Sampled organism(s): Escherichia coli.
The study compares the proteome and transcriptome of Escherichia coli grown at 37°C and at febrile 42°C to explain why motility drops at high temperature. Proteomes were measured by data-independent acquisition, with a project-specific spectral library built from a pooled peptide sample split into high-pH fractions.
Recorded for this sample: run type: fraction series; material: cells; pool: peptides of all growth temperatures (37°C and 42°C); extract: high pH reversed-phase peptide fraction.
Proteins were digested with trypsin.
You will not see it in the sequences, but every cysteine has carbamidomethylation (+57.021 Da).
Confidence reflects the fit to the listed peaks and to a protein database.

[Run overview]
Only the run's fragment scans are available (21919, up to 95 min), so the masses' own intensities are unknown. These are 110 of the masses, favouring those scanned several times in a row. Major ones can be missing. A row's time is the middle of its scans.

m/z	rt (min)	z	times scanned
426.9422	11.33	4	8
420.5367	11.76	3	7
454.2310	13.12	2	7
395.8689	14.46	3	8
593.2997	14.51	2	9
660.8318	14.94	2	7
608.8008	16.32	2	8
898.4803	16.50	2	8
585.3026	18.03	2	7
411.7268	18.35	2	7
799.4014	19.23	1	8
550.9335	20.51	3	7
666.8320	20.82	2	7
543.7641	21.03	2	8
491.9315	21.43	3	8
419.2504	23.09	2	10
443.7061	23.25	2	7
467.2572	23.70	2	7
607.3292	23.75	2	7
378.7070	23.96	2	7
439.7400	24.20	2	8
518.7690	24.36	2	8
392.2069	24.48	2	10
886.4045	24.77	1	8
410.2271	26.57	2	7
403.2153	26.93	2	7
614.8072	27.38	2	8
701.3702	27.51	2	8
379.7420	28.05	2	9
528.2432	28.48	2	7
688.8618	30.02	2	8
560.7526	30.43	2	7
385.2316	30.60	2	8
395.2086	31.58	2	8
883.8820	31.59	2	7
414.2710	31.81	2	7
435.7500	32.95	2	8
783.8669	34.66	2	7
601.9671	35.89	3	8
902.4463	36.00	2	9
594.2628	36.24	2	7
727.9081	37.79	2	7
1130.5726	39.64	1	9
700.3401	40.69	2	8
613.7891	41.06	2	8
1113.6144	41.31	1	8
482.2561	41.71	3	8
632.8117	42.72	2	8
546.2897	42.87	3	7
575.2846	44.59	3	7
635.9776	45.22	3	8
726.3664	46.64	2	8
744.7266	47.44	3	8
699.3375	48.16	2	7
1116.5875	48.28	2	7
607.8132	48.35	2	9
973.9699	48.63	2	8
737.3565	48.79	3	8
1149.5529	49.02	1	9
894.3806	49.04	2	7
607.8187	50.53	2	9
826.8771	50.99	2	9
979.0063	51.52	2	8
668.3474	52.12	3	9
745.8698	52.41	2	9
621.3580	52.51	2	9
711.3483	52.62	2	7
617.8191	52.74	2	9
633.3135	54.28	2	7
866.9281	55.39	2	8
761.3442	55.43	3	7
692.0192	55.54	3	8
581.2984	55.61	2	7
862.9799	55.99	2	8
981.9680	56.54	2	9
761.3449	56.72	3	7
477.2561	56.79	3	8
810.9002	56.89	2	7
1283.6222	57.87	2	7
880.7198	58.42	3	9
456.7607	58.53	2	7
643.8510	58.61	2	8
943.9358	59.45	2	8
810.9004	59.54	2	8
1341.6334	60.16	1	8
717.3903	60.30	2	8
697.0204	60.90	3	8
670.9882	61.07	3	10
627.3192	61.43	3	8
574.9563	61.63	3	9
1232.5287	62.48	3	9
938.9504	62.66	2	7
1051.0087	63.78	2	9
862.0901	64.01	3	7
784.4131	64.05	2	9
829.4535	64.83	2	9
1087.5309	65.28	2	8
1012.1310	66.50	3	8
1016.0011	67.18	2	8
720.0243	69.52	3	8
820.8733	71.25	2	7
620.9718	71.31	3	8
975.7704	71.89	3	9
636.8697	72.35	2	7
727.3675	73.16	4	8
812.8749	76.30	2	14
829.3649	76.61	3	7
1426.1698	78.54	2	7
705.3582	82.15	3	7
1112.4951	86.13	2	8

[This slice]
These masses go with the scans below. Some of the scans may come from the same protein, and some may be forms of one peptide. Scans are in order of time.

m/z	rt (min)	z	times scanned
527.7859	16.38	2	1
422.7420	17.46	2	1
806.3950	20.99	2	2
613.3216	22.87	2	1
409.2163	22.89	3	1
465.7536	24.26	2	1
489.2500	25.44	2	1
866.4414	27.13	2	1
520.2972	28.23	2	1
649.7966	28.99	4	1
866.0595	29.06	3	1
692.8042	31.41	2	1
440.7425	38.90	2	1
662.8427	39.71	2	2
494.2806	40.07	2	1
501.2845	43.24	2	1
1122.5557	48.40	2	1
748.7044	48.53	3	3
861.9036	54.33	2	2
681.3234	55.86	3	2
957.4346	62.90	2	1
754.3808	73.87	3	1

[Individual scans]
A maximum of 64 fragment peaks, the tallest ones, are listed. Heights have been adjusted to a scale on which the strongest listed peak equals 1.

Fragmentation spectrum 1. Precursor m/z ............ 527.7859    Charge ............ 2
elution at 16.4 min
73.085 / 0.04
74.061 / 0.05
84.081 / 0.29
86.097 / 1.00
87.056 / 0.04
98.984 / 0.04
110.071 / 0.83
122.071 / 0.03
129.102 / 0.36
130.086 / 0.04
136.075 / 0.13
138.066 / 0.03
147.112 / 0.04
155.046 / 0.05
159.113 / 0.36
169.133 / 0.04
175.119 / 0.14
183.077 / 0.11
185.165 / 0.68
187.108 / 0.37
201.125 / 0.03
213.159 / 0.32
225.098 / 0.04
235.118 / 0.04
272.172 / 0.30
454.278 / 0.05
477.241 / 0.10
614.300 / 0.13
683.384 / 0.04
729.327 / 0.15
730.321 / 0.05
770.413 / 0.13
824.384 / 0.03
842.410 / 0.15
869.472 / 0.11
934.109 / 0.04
Peak labels:
mz,ion
175.119,y1
477.241,y4
614.300,y5
729.327,y6
842.410,y7
213.159,b2
185.165,a2
74.061,immonium T
86.097,immonium L/I
87.056,immonium N
110.071,immonium H
Suggested sequence: LVLDHNTSR, near certain

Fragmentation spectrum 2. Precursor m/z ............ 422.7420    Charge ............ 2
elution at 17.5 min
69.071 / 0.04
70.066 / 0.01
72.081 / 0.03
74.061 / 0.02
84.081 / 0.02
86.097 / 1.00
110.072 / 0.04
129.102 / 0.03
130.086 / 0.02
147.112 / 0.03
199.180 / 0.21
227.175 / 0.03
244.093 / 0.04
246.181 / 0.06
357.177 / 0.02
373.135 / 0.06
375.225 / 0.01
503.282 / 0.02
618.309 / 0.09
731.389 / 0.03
Peak labels:
mz,ion
147.112,y1
246.181,y2
375.225,y3
503.282,y4
618.309,y5
731.389,y6
227.175,b2
129.102,y1-H2O
130.086,y1-NH3
199.180,a2
244.093,internal DQ
357.177,internal IDQ
373.135,internal DQE
72.081,immonium V
84.081,immonium K-NH3
86.097,immonium L/I
Suggested sequence: IIDQEVK, near certain

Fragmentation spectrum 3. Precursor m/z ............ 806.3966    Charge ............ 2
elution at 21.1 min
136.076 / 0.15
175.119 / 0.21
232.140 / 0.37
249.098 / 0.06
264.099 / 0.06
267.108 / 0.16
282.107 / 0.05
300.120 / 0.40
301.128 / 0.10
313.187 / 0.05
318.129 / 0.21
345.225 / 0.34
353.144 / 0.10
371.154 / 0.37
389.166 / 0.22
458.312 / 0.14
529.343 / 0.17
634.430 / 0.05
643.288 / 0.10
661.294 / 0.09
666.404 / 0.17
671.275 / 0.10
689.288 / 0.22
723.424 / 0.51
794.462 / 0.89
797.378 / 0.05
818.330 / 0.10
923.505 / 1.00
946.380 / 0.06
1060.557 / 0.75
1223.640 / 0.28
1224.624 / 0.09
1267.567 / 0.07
Peak labels:
mz,ion
175.119,y1
232.140,y2
345.225,y3
458.312,y4
529.343,y5
666.404,y6
723.424,y7
794.462,y8
923.505,y9
1060.557,y10
318.129,b3
389.166,b4
689.288,b6
818.330,b7
946.380,b9
1267.567,b12
300.120,b3-H2O
371.154,b4-H2O
671.275,b6-H2O
661.294,a6
249.098,internal HE-H2O
267.108,internal HE
301.128,internal YH
136.076,immonium Y
Suggested sequence: ESTAYHEAGHAIIGR, near certain

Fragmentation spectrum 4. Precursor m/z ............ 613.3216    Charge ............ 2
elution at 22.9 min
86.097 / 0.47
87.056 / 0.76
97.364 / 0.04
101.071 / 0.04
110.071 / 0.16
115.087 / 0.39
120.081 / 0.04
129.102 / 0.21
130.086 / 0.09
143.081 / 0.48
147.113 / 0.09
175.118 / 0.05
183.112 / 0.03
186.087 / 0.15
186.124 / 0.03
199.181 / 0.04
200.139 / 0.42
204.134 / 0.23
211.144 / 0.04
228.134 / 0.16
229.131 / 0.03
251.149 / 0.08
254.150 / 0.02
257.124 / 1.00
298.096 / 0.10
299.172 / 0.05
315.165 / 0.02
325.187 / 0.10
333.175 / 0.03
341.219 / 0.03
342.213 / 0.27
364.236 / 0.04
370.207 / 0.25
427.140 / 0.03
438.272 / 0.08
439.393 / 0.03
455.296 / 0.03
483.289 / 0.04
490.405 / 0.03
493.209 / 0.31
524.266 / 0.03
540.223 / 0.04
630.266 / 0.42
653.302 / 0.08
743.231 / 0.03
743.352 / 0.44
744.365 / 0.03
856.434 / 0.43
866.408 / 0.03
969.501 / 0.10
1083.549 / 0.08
Peak labels:
mz,ion
147.113,y1
204.134,y2
333.175,y3
493.209,y4
630.266,y5
743.352,y6
856.434,y7
1083.549,y9
143.081,b2
257.124,b3
370.207,b4
483.289,b5
129.102,y1-H2O
130.086,y1-NH3
186.124,y2-H2O
315.165,y3-H2O
115.087,a2
229.131,a3
342.213,a4
455.296,a5
186.087,internal AN
200.139,internal NI-CO
228.134,internal NI
251.149,internal LH
298.096,internal HC
299.172,internal ANI
341.219,internal NII
364.236,internal ILH
427.140,internal HCE
524.266,internal ILHC
540.223,internal LHCE
86.097,immonium L/I
87.056,immonium N
110.071,immonium H
Suggested sequence: AANIILHCEGK, near certain

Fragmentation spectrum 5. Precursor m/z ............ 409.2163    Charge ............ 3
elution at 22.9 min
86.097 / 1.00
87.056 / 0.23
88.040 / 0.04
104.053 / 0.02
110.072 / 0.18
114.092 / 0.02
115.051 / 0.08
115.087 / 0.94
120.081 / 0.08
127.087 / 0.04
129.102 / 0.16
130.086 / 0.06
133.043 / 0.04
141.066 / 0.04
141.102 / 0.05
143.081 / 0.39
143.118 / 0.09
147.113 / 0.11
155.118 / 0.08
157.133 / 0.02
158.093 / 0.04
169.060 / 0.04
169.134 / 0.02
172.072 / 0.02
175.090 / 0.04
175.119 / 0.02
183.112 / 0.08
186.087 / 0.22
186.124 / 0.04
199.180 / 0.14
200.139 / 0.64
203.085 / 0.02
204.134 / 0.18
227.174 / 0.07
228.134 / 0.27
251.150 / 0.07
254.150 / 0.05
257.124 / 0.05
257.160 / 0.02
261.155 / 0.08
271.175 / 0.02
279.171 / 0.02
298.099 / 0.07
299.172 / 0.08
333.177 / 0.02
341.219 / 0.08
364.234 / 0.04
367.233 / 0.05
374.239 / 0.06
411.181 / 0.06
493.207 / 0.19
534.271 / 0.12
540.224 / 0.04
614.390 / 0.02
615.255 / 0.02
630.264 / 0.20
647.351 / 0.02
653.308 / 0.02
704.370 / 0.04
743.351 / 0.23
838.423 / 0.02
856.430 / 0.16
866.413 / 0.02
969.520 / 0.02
Same neutral mass as scan 4, at another charge and at about the same time. Recurring here: scan 4's b3, y1, y2, y3, y4, y5, y6 and y7.
Peak labels:
mz,ion
147.113,y1
204.134,y2
333.177,y3
493.207,y4
630.264,y5
743.351,y6
856.430,y7
969.520,y8
143.081,b2
257.124,b3
129.102,y1-H2O
130.086,y1-NH3
186.124,y2-H2O
838.423,y7-H2O
115.087,a2
158.093,internal AN-CO
186.087,internal AN
199.180,internal II-CO
200.139,internal NI-CO
227.174,internal II
228.134,internal NI
251.150,internal LH
298.099,internal HC
299.172,internal ANI
341.219,internal NII
364.234,internal ILH
411.181,internal LHC
540.224,internal LHCE
86.097,immonium L/I
87.056,immonium N
110.072,immonium H
133.043,immonium C(cam)
Suggested sequence: AANIILHCEGK, near certain
Further peaks fit a co-eluting peptide: GGGLCLGGK (2+, m/z 409.71): b2 115.051, b3 172.072, y3 261.155, y4 374.239, y5 534.271, y6 647.351

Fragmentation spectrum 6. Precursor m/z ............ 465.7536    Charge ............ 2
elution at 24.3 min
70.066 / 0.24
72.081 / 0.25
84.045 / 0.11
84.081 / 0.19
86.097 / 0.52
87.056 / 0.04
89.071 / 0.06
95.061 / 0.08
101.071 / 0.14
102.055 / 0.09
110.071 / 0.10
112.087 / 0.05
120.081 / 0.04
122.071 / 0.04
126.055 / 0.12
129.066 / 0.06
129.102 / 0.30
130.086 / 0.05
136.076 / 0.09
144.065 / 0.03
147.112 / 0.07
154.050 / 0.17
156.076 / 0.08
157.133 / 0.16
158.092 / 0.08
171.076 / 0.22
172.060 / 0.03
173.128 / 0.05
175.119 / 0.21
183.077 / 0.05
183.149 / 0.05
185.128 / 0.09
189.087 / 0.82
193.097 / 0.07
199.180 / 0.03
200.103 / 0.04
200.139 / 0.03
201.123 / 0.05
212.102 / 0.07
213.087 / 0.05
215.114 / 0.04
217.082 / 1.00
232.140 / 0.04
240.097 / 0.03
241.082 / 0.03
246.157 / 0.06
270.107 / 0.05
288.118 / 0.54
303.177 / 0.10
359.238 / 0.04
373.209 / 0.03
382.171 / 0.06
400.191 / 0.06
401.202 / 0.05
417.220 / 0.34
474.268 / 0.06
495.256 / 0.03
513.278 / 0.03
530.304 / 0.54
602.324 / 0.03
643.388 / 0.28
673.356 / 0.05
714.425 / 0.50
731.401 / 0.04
Peak labels:
mz,ion
175.119,y1
232.140,y2
303.177,y3
417.220,y4
530.304,y5
643.388,y6
714.425,y7
217.082,b2
288.118,b3
401.202,b4
158.092,y1-NH3
215.114,y2-NH3
400.191,y4-NH3
513.278,y5-NH3
270.107,b3-H2O
189.087,a2
373.209,a4
101.071,internal AG-CO
129.066,internal AG
157.133,internal AL-CO
185.128,internal AL
84.045,immonium E-H2O
86.097,immonium L/I
87.056,immonium N
102.055,immonium E
112.087,immonium R-NH3
Suggested sequence: SEALLNAGR, near certain

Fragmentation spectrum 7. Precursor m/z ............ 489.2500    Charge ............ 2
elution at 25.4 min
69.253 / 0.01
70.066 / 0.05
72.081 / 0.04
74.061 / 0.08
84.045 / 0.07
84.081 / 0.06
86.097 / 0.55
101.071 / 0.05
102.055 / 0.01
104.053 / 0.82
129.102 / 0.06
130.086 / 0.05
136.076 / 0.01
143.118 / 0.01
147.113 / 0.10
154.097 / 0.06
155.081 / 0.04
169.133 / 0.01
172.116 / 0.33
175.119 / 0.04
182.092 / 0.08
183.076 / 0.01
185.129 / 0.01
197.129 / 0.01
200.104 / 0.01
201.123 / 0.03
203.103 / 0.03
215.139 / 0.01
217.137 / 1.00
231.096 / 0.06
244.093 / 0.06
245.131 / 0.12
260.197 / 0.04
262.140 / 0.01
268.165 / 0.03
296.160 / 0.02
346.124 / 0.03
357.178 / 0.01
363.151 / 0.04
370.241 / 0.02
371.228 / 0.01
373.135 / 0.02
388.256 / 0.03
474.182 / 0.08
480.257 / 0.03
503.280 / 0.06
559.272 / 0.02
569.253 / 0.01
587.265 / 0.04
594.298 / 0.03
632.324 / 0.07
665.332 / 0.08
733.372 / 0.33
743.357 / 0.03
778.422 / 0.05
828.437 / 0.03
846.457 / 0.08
Peak labels:
mz,ion
147.113,y1
260.197,y2
388.256,y3
503.280,y4
632.324,y5
733.372,y6
846.457,y7
245.131,b2
129.102,y1-H2O
130.086,y1-NH3
371.228,y3-NH3
217.137,a2
197.129,internal LT-H2O
203.103,internal TE-CO
215.139,internal LT
231.096,internal TE
244.093,internal DQ
346.124,internal TED
357.178,internal DQI
373.135,internal EDQ
474.182,internal TEDQ
74.061,immonium T
84.045,immonium E-H2O
84.081,immonium K-NH3
86.097,immonium L/I
101.071,immonium Q
102.055,immonium E
104.053,immonium M
Suggested sequence: MLTEDQIK, near certain
Further peaks fit a co-eluting peptide: QAIANSFAR (2+, m/z 489.26): y1 175.119, b2 200.104, y4 480.257, y5 594.298, y6 665.332, y7 778.422

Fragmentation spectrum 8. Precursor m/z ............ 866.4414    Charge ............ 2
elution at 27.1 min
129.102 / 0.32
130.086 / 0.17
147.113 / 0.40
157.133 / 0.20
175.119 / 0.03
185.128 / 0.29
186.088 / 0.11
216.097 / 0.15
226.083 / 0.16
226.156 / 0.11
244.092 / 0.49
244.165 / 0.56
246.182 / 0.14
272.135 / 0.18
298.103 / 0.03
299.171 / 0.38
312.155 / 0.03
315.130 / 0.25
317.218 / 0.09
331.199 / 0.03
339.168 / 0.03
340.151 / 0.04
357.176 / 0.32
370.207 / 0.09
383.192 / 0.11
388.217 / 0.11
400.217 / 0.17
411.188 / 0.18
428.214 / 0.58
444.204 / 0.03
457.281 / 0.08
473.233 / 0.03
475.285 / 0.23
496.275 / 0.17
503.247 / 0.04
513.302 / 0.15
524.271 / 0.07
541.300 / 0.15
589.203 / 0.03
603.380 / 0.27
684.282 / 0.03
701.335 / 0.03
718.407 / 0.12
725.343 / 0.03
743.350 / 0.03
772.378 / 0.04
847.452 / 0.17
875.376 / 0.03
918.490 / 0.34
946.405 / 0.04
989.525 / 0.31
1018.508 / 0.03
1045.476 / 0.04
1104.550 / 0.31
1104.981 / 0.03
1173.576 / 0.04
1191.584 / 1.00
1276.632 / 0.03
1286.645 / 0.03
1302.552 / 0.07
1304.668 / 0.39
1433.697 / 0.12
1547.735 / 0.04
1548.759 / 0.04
Peak labels: none
Suggested sequence: unidentified

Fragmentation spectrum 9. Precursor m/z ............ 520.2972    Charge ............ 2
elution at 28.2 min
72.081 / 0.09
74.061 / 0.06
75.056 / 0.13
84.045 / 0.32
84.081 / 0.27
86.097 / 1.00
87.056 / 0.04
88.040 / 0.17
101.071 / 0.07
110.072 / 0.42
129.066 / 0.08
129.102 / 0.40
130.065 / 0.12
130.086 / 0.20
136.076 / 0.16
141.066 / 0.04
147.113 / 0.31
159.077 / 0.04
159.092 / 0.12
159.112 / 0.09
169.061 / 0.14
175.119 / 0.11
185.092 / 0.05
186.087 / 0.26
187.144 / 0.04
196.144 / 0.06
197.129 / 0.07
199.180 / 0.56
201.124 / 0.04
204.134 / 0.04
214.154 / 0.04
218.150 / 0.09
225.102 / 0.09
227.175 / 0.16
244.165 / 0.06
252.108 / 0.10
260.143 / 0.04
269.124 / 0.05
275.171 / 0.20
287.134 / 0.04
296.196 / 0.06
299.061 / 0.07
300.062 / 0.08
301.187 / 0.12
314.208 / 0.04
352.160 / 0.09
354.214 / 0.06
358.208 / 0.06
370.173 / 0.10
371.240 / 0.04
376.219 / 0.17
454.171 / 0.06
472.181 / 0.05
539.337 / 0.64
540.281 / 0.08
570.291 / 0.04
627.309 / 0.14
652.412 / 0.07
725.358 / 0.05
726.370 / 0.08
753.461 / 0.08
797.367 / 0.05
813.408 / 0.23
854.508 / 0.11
Peak labels:
mz,ion
175.119,y1
371.240,y3
652.412,y6
753.461,y7
854.508,y8
186.087,b2
287.134,b3
354.214,y3-NH3
169.061,b2-NH3
269.124,b3-H2O
370.173,b4-H2O
72.081,immonium V
74.061,immonium T
84.045,immonium Q-NH3
86.097,immonium L/I
101.071,immonium Q
Suggested sequence: GQTTIPAPVR, near certain

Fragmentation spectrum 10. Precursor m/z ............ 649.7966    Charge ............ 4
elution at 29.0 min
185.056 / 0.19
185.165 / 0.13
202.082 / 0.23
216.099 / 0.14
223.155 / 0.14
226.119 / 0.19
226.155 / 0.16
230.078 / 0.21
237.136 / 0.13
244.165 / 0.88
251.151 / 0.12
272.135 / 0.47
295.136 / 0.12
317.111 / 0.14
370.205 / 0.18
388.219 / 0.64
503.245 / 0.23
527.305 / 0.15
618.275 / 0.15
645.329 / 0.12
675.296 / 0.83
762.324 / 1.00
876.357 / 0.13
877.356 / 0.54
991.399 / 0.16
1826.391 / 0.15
Peak labels:
mz,ion
244.165,y2
388.219,y4
503.245,y5
618.275,y6
675.296,y7
762.324,y8
877.356,y9
991.399,y10
272.135,b2
527.305,b4
226.155,y2-H2O
370.205,y4-H2O
202.082,internal SN
216.099,internal GAS
226.119,internal PAG
230.078,internal NN[Deamidated]
317.111,internal SNN[Deamidated]
Suggested sequence: RDVRPPAGWEEPGASNN[Deamidated]SGDN[Deamidated]GSPK, likely / RDVRPPAGWEEPGASN[Deamidated]NSGDN[Deamidated]GSPK, long shot
The site of the modification is ambiguous.

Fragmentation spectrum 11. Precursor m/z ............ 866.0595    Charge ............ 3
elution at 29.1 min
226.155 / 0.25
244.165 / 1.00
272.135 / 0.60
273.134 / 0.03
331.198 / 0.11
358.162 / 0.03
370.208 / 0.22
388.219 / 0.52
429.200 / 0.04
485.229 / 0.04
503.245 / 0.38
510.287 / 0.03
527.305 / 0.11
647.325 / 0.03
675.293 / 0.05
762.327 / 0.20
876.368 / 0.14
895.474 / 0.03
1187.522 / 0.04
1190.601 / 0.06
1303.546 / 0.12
Peak labels:
mz,ion
244.165,y2
331.198,y3
388.219,y4
503.245,y5
675.293,y7
762.327,y8
876.368,y9
1303.546,y14
272.135,b2
527.305,b4
647.325,b11 2+
226.155,y2-H2O
370.208,y4-H2O
Suggested sequence: RDVRPPAGWEEPGASN[Deamidated]NSGDN[Deamidated]GSPK, likely / RDVRPPAGWEEPGASNN[Deamidated]SGDN[Deamidated]GSPK, long shot
The site of the modification is ambiguous.

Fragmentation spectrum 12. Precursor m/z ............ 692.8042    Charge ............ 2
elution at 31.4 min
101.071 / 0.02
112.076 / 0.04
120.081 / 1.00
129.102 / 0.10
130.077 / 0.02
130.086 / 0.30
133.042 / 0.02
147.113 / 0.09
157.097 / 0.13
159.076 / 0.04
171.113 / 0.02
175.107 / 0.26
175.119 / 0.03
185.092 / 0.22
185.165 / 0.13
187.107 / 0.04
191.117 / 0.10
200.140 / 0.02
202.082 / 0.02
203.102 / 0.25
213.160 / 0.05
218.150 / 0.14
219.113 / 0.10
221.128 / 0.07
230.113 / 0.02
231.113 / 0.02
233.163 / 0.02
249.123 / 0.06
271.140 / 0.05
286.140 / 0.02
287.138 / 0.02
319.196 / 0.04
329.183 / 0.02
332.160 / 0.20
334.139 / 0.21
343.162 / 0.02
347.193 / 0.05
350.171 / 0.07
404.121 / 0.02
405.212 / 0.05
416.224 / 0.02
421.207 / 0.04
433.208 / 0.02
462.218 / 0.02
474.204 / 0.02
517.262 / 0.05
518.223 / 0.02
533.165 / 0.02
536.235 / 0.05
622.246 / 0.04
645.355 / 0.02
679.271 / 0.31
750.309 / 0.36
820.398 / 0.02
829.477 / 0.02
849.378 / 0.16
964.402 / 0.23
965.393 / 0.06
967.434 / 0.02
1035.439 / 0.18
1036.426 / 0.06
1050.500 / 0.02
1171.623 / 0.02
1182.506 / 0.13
Peak labels:
mz,ion
147.113,y1
218.150,y2
347.193,y3
462.218,y4
622.246,y5
679.271,y6
750.309,y7
849.378,y8
964.402,y9
1035.439,y10
518.223,y10 2+
1182.506,y11
203.102,b2
350.171,b3
421.207,b4
536.235,b5
129.102,y1-H2O
130.086,y1-NH3
200.140,y2-H2O
329.183,y3-H2O
185.092,b2-H2O
332.160,b3-H2O
175.107,a2
171.113,internal VA
191.117,internal FA-CO
219.113,internal FA
221.128,internal TF-CO
231.113,internal TF-H2O
249.123,internal TF
286.140,internal ADV
334.139,internal FAD
343.162,internal DVAG
404.121,internal AGCD
433.208,internal FADV
120.081,immonium F
133.042,immonium C(cam)
Suggested sequence: TTFADVAGCDEAK, near certain

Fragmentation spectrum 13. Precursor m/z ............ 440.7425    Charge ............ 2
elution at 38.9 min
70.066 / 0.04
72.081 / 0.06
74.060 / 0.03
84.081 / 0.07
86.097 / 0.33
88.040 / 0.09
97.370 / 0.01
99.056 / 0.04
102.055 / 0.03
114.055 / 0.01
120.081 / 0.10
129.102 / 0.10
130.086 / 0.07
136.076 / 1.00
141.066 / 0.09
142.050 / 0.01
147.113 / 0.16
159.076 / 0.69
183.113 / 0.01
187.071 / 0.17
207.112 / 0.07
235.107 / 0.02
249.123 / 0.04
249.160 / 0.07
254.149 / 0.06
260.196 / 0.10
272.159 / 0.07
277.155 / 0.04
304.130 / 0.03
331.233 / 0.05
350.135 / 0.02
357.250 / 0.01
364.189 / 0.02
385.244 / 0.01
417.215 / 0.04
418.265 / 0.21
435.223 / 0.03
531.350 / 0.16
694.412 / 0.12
Peak labels:
mz,ion
147.113,y1
260.196,y2
331.233,y3
418.265,y4
531.350,y5
694.412,y6
187.071,b2
350.135,b3
129.102,y1-H2O
130.086,y1-NH3
88.040,a1
159.076,a2
207.112,internal AY-CO
235.107,internal AY
249.160,internal YL-CO
254.149,internal LSA-H2O
272.159,internal LSA
277.155,internal YL
364.189,internal YLS
385.244,internal LSAL
435.223,internal AYLS
84.081,immonium K-NH3
86.097,immonium L/I
136.076,immonium Y
Suggested sequence: DAYLSALK, near certain

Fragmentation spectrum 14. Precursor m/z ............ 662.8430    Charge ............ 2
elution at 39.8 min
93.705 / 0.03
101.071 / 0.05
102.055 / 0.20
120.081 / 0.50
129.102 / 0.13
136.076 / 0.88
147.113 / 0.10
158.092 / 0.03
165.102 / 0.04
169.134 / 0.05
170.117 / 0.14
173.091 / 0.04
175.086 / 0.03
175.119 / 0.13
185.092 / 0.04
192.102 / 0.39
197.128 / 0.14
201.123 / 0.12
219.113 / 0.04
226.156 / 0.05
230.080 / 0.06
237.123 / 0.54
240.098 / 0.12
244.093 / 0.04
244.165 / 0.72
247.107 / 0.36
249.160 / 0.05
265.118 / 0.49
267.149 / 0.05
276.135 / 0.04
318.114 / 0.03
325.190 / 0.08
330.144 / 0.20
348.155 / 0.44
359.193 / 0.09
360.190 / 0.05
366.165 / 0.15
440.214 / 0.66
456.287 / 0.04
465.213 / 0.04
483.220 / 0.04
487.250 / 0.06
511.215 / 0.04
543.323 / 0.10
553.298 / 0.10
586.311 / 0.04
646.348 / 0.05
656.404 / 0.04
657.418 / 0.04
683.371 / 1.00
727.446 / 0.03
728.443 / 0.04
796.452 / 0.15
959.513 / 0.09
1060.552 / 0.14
Peak labels:
mz,ion
147.113,y1
244.165,y2
359.193,y3
487.250,y4
586.311,y5
683.371,y6
796.452,y7
959.513,y8
265.118,b2
366.165,b3
129.102,y1-H2O
226.156,y2-H2O
247.107,b2-H2O
348.155,b3-H2O
511.215,b4-H2O
237.123,a2
169.134,internal PV-CO
197.128,internal PV
244.093,internal QD
440.214,internal PVQD
101.071,immonium Q
136.076,immonium Y
Suggested sequence: YTTYIPVQDPK, near certain

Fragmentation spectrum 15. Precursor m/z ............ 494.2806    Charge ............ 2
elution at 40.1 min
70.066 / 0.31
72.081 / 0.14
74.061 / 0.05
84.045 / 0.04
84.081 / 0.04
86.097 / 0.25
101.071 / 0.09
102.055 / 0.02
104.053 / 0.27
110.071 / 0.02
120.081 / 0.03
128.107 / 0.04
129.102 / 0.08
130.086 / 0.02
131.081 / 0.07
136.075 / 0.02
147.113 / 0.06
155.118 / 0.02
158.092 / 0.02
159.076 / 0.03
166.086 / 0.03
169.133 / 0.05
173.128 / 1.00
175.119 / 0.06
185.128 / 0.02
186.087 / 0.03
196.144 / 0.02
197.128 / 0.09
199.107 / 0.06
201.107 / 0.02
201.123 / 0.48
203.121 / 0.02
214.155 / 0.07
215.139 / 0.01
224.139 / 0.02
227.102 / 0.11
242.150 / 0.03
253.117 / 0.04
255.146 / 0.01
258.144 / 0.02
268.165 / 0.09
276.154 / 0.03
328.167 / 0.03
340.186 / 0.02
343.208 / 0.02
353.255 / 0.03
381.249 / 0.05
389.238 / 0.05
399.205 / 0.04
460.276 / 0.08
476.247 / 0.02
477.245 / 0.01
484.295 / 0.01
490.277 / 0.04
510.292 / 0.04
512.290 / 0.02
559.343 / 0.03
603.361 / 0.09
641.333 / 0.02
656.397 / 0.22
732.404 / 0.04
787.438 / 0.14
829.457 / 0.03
Peak labels:
mz,ion
147.113,y1
276.154,y2
389.238,y3
460.276,y4
559.343,y5
656.397,y6
787.438,y7
201.123,b2
129.102,y1-H2O
130.086,y1-NH3
258.144,y2-H2O
74.061,a1
173.128,a2
169.133,internal PV-CO
185.128,internal AL
197.128,internal PV
268.165,internal PVA
328.167,internal VMP
381.249,internal PVAL
399.205,internal MPVA
510.292,internal PVALE
70.066,immonium P
72.081,immonium V
84.045,immonium E-H2O
84.081,immonium K-NH3
86.097,immonium L/I
102.055,immonium E
104.053,immonium M
Suggested sequence: TVMPVALEK, near certain

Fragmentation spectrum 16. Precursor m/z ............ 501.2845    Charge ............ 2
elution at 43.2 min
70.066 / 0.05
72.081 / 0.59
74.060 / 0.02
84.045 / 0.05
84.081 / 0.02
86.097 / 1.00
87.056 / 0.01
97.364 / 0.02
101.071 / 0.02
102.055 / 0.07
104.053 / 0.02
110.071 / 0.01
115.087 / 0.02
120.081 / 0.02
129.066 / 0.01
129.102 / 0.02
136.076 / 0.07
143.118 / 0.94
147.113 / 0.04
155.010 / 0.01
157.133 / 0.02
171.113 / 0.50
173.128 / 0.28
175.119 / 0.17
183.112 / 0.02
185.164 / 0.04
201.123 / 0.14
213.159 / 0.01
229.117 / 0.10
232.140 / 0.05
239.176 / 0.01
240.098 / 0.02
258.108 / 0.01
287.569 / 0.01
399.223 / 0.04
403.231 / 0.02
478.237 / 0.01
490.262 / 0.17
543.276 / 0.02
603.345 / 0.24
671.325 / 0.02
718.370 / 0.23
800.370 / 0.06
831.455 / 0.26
Peak labels:
mz,ion
175.119,y1
403.231,y3
490.262,y4
603.345,y5
718.370,y6
831.455,y7
171.113,b2
399.223,b4
143.118,a2
173.128,internal IS-CO
183.112,internal IS-H2O
185.164,internal VL-CO
201.123,internal IS
213.159,internal VL
229.117,internal LD
72.081,immonium V
84.045,immonium E-H2O
86.097,immonium L/I
102.055,immonium E
Suggested sequence: AVLDISVER, near certain

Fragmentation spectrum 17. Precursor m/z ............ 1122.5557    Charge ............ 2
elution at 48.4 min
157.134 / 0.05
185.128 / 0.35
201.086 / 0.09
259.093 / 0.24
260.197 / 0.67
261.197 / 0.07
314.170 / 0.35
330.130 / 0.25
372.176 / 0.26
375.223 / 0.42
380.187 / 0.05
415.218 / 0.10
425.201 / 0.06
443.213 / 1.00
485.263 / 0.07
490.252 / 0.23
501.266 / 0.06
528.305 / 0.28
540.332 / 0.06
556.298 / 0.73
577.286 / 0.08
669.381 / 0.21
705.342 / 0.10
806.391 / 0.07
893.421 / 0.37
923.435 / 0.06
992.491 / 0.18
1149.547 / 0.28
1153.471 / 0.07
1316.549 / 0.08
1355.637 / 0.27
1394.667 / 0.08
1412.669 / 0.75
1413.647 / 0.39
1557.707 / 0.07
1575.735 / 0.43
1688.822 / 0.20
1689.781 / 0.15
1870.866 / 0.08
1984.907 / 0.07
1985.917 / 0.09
Peak labels:
mz,ion
260.197,y2
375.223,y3
490.252,y4
577.286,y5
705.342,y7
806.391,y8
893.421,y9
992.491,y10
1355.637,y13
1412.669,y14
1575.735,y15
1688.822,y16
185.128,b2
314.170,b3
443.213,b4
556.298,b5
669.381,b6
1984.907,b19
1394.667,y14-H2O
1557.707,y15-H2O
425.201,b4-H2O
157.134,a2
415.218,a4
528.305,a5
201.086,internal AE
259.093,internal EE
330.130,internal AEE
372.176,internal EEI
485.263,internal EEII
1985.917,b19 13C
Suggested sequence: LAEEIIYGPEHVSTGASN[Deamidated]DIK, near certain

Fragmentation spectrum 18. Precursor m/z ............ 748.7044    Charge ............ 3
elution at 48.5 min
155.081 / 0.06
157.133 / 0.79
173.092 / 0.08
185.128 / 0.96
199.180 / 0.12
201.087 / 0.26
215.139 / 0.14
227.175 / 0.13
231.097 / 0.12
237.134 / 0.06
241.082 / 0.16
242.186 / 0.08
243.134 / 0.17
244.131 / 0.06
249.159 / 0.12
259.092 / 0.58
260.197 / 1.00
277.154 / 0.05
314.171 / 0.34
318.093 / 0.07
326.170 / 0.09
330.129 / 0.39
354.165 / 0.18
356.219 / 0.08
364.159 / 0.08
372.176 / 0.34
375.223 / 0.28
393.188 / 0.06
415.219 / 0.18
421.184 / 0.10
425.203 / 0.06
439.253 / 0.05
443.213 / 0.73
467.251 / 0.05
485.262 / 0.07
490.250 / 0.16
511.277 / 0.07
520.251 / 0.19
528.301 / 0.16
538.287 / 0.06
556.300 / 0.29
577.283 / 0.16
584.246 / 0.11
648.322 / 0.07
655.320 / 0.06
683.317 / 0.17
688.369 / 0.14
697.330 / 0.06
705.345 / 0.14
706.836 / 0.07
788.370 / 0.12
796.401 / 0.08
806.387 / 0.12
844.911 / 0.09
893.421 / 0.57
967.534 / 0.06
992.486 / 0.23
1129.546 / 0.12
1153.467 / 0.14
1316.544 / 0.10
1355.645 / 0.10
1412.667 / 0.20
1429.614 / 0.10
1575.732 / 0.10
The same neutral mass as scan 17, in a different charge state and at about the same time. Recurring here: that scan's y5, y7, y8, y9, y10, y13, y14 and y15.
Peak labels:
mz,ion
260.197,y2
375.223,y3
490.250,y4
577.283,y5
648.322,y6
705.345,y7
806.387,y8
893.421,y9
992.486,y10
1129.546,y11
1355.645,y13
1412.667,y14
706.836,y14 2+
1575.732,y15
788.370,y15 2+
844.911,y16 2+
185.128,b2
314.171,b3
443.213,b4
556.300,b5
242.186,y2-H2O
425.203,b4-H2O
538.287,b5-H2O
157.133,a2
415.219,a4
528.301,a5
155.081,internal GP
173.092,internal AE-CO
199.180,internal II-CO
201.087,internal AE
215.139,internal EI-CO
227.175,internal II
231.097,internal EE-CO
237.134,internal HV
241.082,internal EE-H2O
243.134,internal EI
249.159,internal IY-CO
259.092,internal EE
277.154,internal IY
318.093,internal SN[Deamidated]D
330.129,internal AEE
354.165,internal EEI-H2O
356.219,internal EII
364.159,internal PEH
372.176,internal EEI
421.184,internal GPEH
485.262,internal EEII
Suggested sequence: LAEEIIYGPEHVSTGASN[Deamidated]DIK, near certain

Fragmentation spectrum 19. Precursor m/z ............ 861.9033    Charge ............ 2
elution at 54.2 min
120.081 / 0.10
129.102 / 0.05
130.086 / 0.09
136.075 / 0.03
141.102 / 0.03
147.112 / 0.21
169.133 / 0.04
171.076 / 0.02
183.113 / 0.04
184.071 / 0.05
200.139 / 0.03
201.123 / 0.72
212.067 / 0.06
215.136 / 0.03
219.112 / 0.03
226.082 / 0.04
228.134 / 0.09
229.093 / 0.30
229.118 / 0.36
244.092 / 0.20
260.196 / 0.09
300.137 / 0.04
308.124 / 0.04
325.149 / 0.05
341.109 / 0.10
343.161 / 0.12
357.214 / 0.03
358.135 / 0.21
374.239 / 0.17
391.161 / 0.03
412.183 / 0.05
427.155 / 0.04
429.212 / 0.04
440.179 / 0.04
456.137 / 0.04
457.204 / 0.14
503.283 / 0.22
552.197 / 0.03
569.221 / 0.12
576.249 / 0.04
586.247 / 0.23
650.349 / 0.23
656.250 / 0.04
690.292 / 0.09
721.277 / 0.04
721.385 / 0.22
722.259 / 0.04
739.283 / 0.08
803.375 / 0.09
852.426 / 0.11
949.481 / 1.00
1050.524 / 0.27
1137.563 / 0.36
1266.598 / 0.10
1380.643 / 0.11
Peak labels:
mz,ion
147.112,y1
260.196,y2
374.239,y3
503.283,y4
650.349,y5
721.385,y6
852.426,y7
949.481,y8
1050.524,y9
1137.563,y10
1266.598,y11
1380.643,y12
229.118,b2
343.161,b3
457.204,b4
586.247,b5
129.102,y1-H2O
130.086,y1-NH3
357.214,y3-NH3
325.149,b3-H2O
440.179,b4-NH3
569.221,b5-NH3
656.250,b6-NH3
201.123,a2
429.212,a4
200.139,internal LN-CO
219.112,internal AF
226.082,internal NE-H2O
228.134,internal LN
229.093,internal NN
244.092,internal NE
300.137,internal PMA
358.135,internal NNE
391.161,internal FEN
576.249,internal PMAFE
690.292,internal PMAFEN
120.081,immonium F
Suggested sequence: DLNNESTPMAFENIK, near certain

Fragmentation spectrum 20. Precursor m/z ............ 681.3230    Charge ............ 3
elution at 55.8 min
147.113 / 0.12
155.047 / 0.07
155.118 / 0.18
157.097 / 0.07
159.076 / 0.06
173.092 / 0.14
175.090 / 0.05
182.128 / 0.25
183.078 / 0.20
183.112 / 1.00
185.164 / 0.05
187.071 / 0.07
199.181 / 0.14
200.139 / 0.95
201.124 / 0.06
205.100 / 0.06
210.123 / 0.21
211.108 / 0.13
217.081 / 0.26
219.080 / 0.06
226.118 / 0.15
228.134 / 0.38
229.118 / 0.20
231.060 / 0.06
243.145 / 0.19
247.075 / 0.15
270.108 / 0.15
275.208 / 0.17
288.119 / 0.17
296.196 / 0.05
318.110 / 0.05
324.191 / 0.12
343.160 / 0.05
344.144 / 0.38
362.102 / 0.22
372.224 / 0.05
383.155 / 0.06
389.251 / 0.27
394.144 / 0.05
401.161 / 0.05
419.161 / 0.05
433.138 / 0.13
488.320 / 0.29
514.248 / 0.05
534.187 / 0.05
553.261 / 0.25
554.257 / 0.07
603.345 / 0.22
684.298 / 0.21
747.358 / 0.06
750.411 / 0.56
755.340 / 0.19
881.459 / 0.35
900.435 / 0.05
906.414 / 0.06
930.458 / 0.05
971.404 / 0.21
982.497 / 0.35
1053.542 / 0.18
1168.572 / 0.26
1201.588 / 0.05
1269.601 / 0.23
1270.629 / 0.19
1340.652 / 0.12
Peak labels:
mz,ion
147.113,y1
275.208,y2
389.251,y3
488.320,y4
603.345,y5
750.411,y6
881.459,y7
982.497,y8
1053.542,y9
1168.572,y10
1269.601,y11
1340.652,y12
228.134,b2
372.224,y3-NH3
210.123,b2-H2O
211.108,b2-NH3
324.191,b3-NH3
553.261,b5-H2O
684.298,b6-H2O
755.340,b7-H2O
971.404,b9-H2O
200.139,a2
159.076,internal DA-CO
173.092,internal AT
187.071,internal DA
201.124,internal ID-CO
217.081,internal TD
219.080,internal DM-CO
229.118,internal ID
231.060,internal DD
243.145,internal NK
247.075,internal DM
270.108,internal ATD-H2O
288.119,internal ATD
318.110,internal DMA
344.144,internal IDD
362.102,internal DDM
394.144,internal MFD
419.161,internal DMAT
433.138,internal DDMA
Suggested sequence: QVIDDMATDATMFDVNKK, near certain

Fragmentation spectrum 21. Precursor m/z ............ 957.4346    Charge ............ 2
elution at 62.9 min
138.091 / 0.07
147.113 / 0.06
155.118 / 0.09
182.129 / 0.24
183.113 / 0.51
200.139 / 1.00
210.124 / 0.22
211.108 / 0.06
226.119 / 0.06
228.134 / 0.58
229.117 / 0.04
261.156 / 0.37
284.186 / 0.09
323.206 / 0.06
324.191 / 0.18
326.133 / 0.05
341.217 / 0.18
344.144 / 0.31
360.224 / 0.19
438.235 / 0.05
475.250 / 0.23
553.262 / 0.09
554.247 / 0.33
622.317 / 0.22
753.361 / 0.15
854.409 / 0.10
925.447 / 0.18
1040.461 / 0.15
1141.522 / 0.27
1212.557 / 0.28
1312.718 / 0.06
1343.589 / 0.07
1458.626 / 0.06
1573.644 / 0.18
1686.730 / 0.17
Relative to scan 20, this peptide measures about 128.09 Da lighter. Recurring here: that scan's b2 and y1. Shifted by that mass: that scan's y3 to 261.156 (y2 here), y4 to 360.224 (y3 here), y5 to 475.250 (y4 here), y6 to 622.317 (y5 here), y7 to 753.361 (y6 here).
Peak labels:
mz,ion
147.113,y1
261.156,y2
360.224,y3
475.250,y4
622.317,y5
753.361,y6
854.409,y7
925.447,y8
1040.461,y9
1141.522,y10
1212.557,y11
1343.589,y12
1458.626,y13
1573.644,y14
1686.730,y15
228.134,b2
341.217,b3
210.124,b2-H2O
211.108,b2-NH3
323.206,b3-H2O
324.191,b3-NH3
438.235,b4-H2O
553.262,b5-H2O
554.247,b5-NH3
200.139,a2
229.117,internal ID
344.144,internal IDD
Suggested sequence: QVIDDMATDATMFDVNK, near certain

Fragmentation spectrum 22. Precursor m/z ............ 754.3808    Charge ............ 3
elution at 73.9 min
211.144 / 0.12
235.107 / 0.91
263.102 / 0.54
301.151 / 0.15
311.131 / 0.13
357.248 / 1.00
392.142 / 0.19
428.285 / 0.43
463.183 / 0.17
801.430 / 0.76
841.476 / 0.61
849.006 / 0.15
Peak labels:
mz,ion
357.248,y3
428.285,y4
841.476,y8
263.102,b2
392.142,b3
463.183,b4
235.107,a2
211.144,internal PL
Suggested sequence: DFEAQLASTETQVGNELAPLK, very likely

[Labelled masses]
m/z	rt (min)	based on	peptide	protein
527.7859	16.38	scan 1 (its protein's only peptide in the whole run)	LVLDHNTSR	bluR (rests on one peptide)
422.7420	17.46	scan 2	IIDQEVK	ftsH
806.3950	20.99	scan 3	ESTAYHEAGHAIIGR	ftsH
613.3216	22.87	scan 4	AANIILHCEGK	gutQ
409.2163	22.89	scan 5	AANIILHCEGK	gutQ
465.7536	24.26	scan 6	SEALLNAGR	gutQ
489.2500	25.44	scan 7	MLTEDQIK	ftsH
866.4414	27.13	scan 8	unlabelled	-
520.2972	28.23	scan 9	GQTTIPAPVR	prlF
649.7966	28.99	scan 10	RDVRPPAGWEEPGASNN[Deamidated]SGDN[Deamidated]GSPK (site uncertain)	ftsH
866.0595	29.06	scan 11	RDVRPPAGWEEPGASN[Deamidated]NSGDN[Deamidated]GSPK (site uncertain)	ftsH
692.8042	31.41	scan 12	TTFADVAGCDEAK	ftsH
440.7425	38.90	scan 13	DAYLSALK	malY
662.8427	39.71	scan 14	YTTYIPVQDPK	ftsH
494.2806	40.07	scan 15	TVMPVALEK	malY
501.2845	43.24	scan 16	AVLDISVER	gutQ
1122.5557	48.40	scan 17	LAEEIIYGPEHVSTGASN[Deamidated]DIK	ftsH
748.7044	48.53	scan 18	LAEEIIYGPEHVSTGASN[Deamidated]DIK	ftsH
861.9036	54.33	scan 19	DLNNESTPMAFENIK	ydcL
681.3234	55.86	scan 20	QVIDDMATDATMFDVNKK	ydcL
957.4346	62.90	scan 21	QVIDDMATDATMFDVNK	ydcL
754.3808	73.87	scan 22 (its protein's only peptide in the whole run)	DFEAQLASTETQVGNELAPLK	znuA (rests on one peptide)

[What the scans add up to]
- Scans 2, 3, 7, 10, 11, 12, 14, 17 and 18: 7 peptides of ATP-dependent zinc metalloprotease FtsH (ftsH, P0AAI3). These scans cover residues 66-76, 141-161, 409-423, 474-494, 544-550 and 596-620 of its 644 residues.
- Scans 4, 5, 6 and 16: 3 peptides of Arabinose 5-phosphate isomerase GutQ (gutQ, Q8X4S5). These scans cover residues 2-10, 34-44 and 136-144 of its 321 residues.
- Scans 13 and 15: 2 peptides of Protein MalY (malY, P23256). These scans cover residues 134-142 and 254-261 of its 390 residues.
- Scans 19, 20 and 21: 3 peptides of Uncharacterized lipoprotein YdcL (ydcL, P64452). These scans cover residues 190-222 of its 222 residues.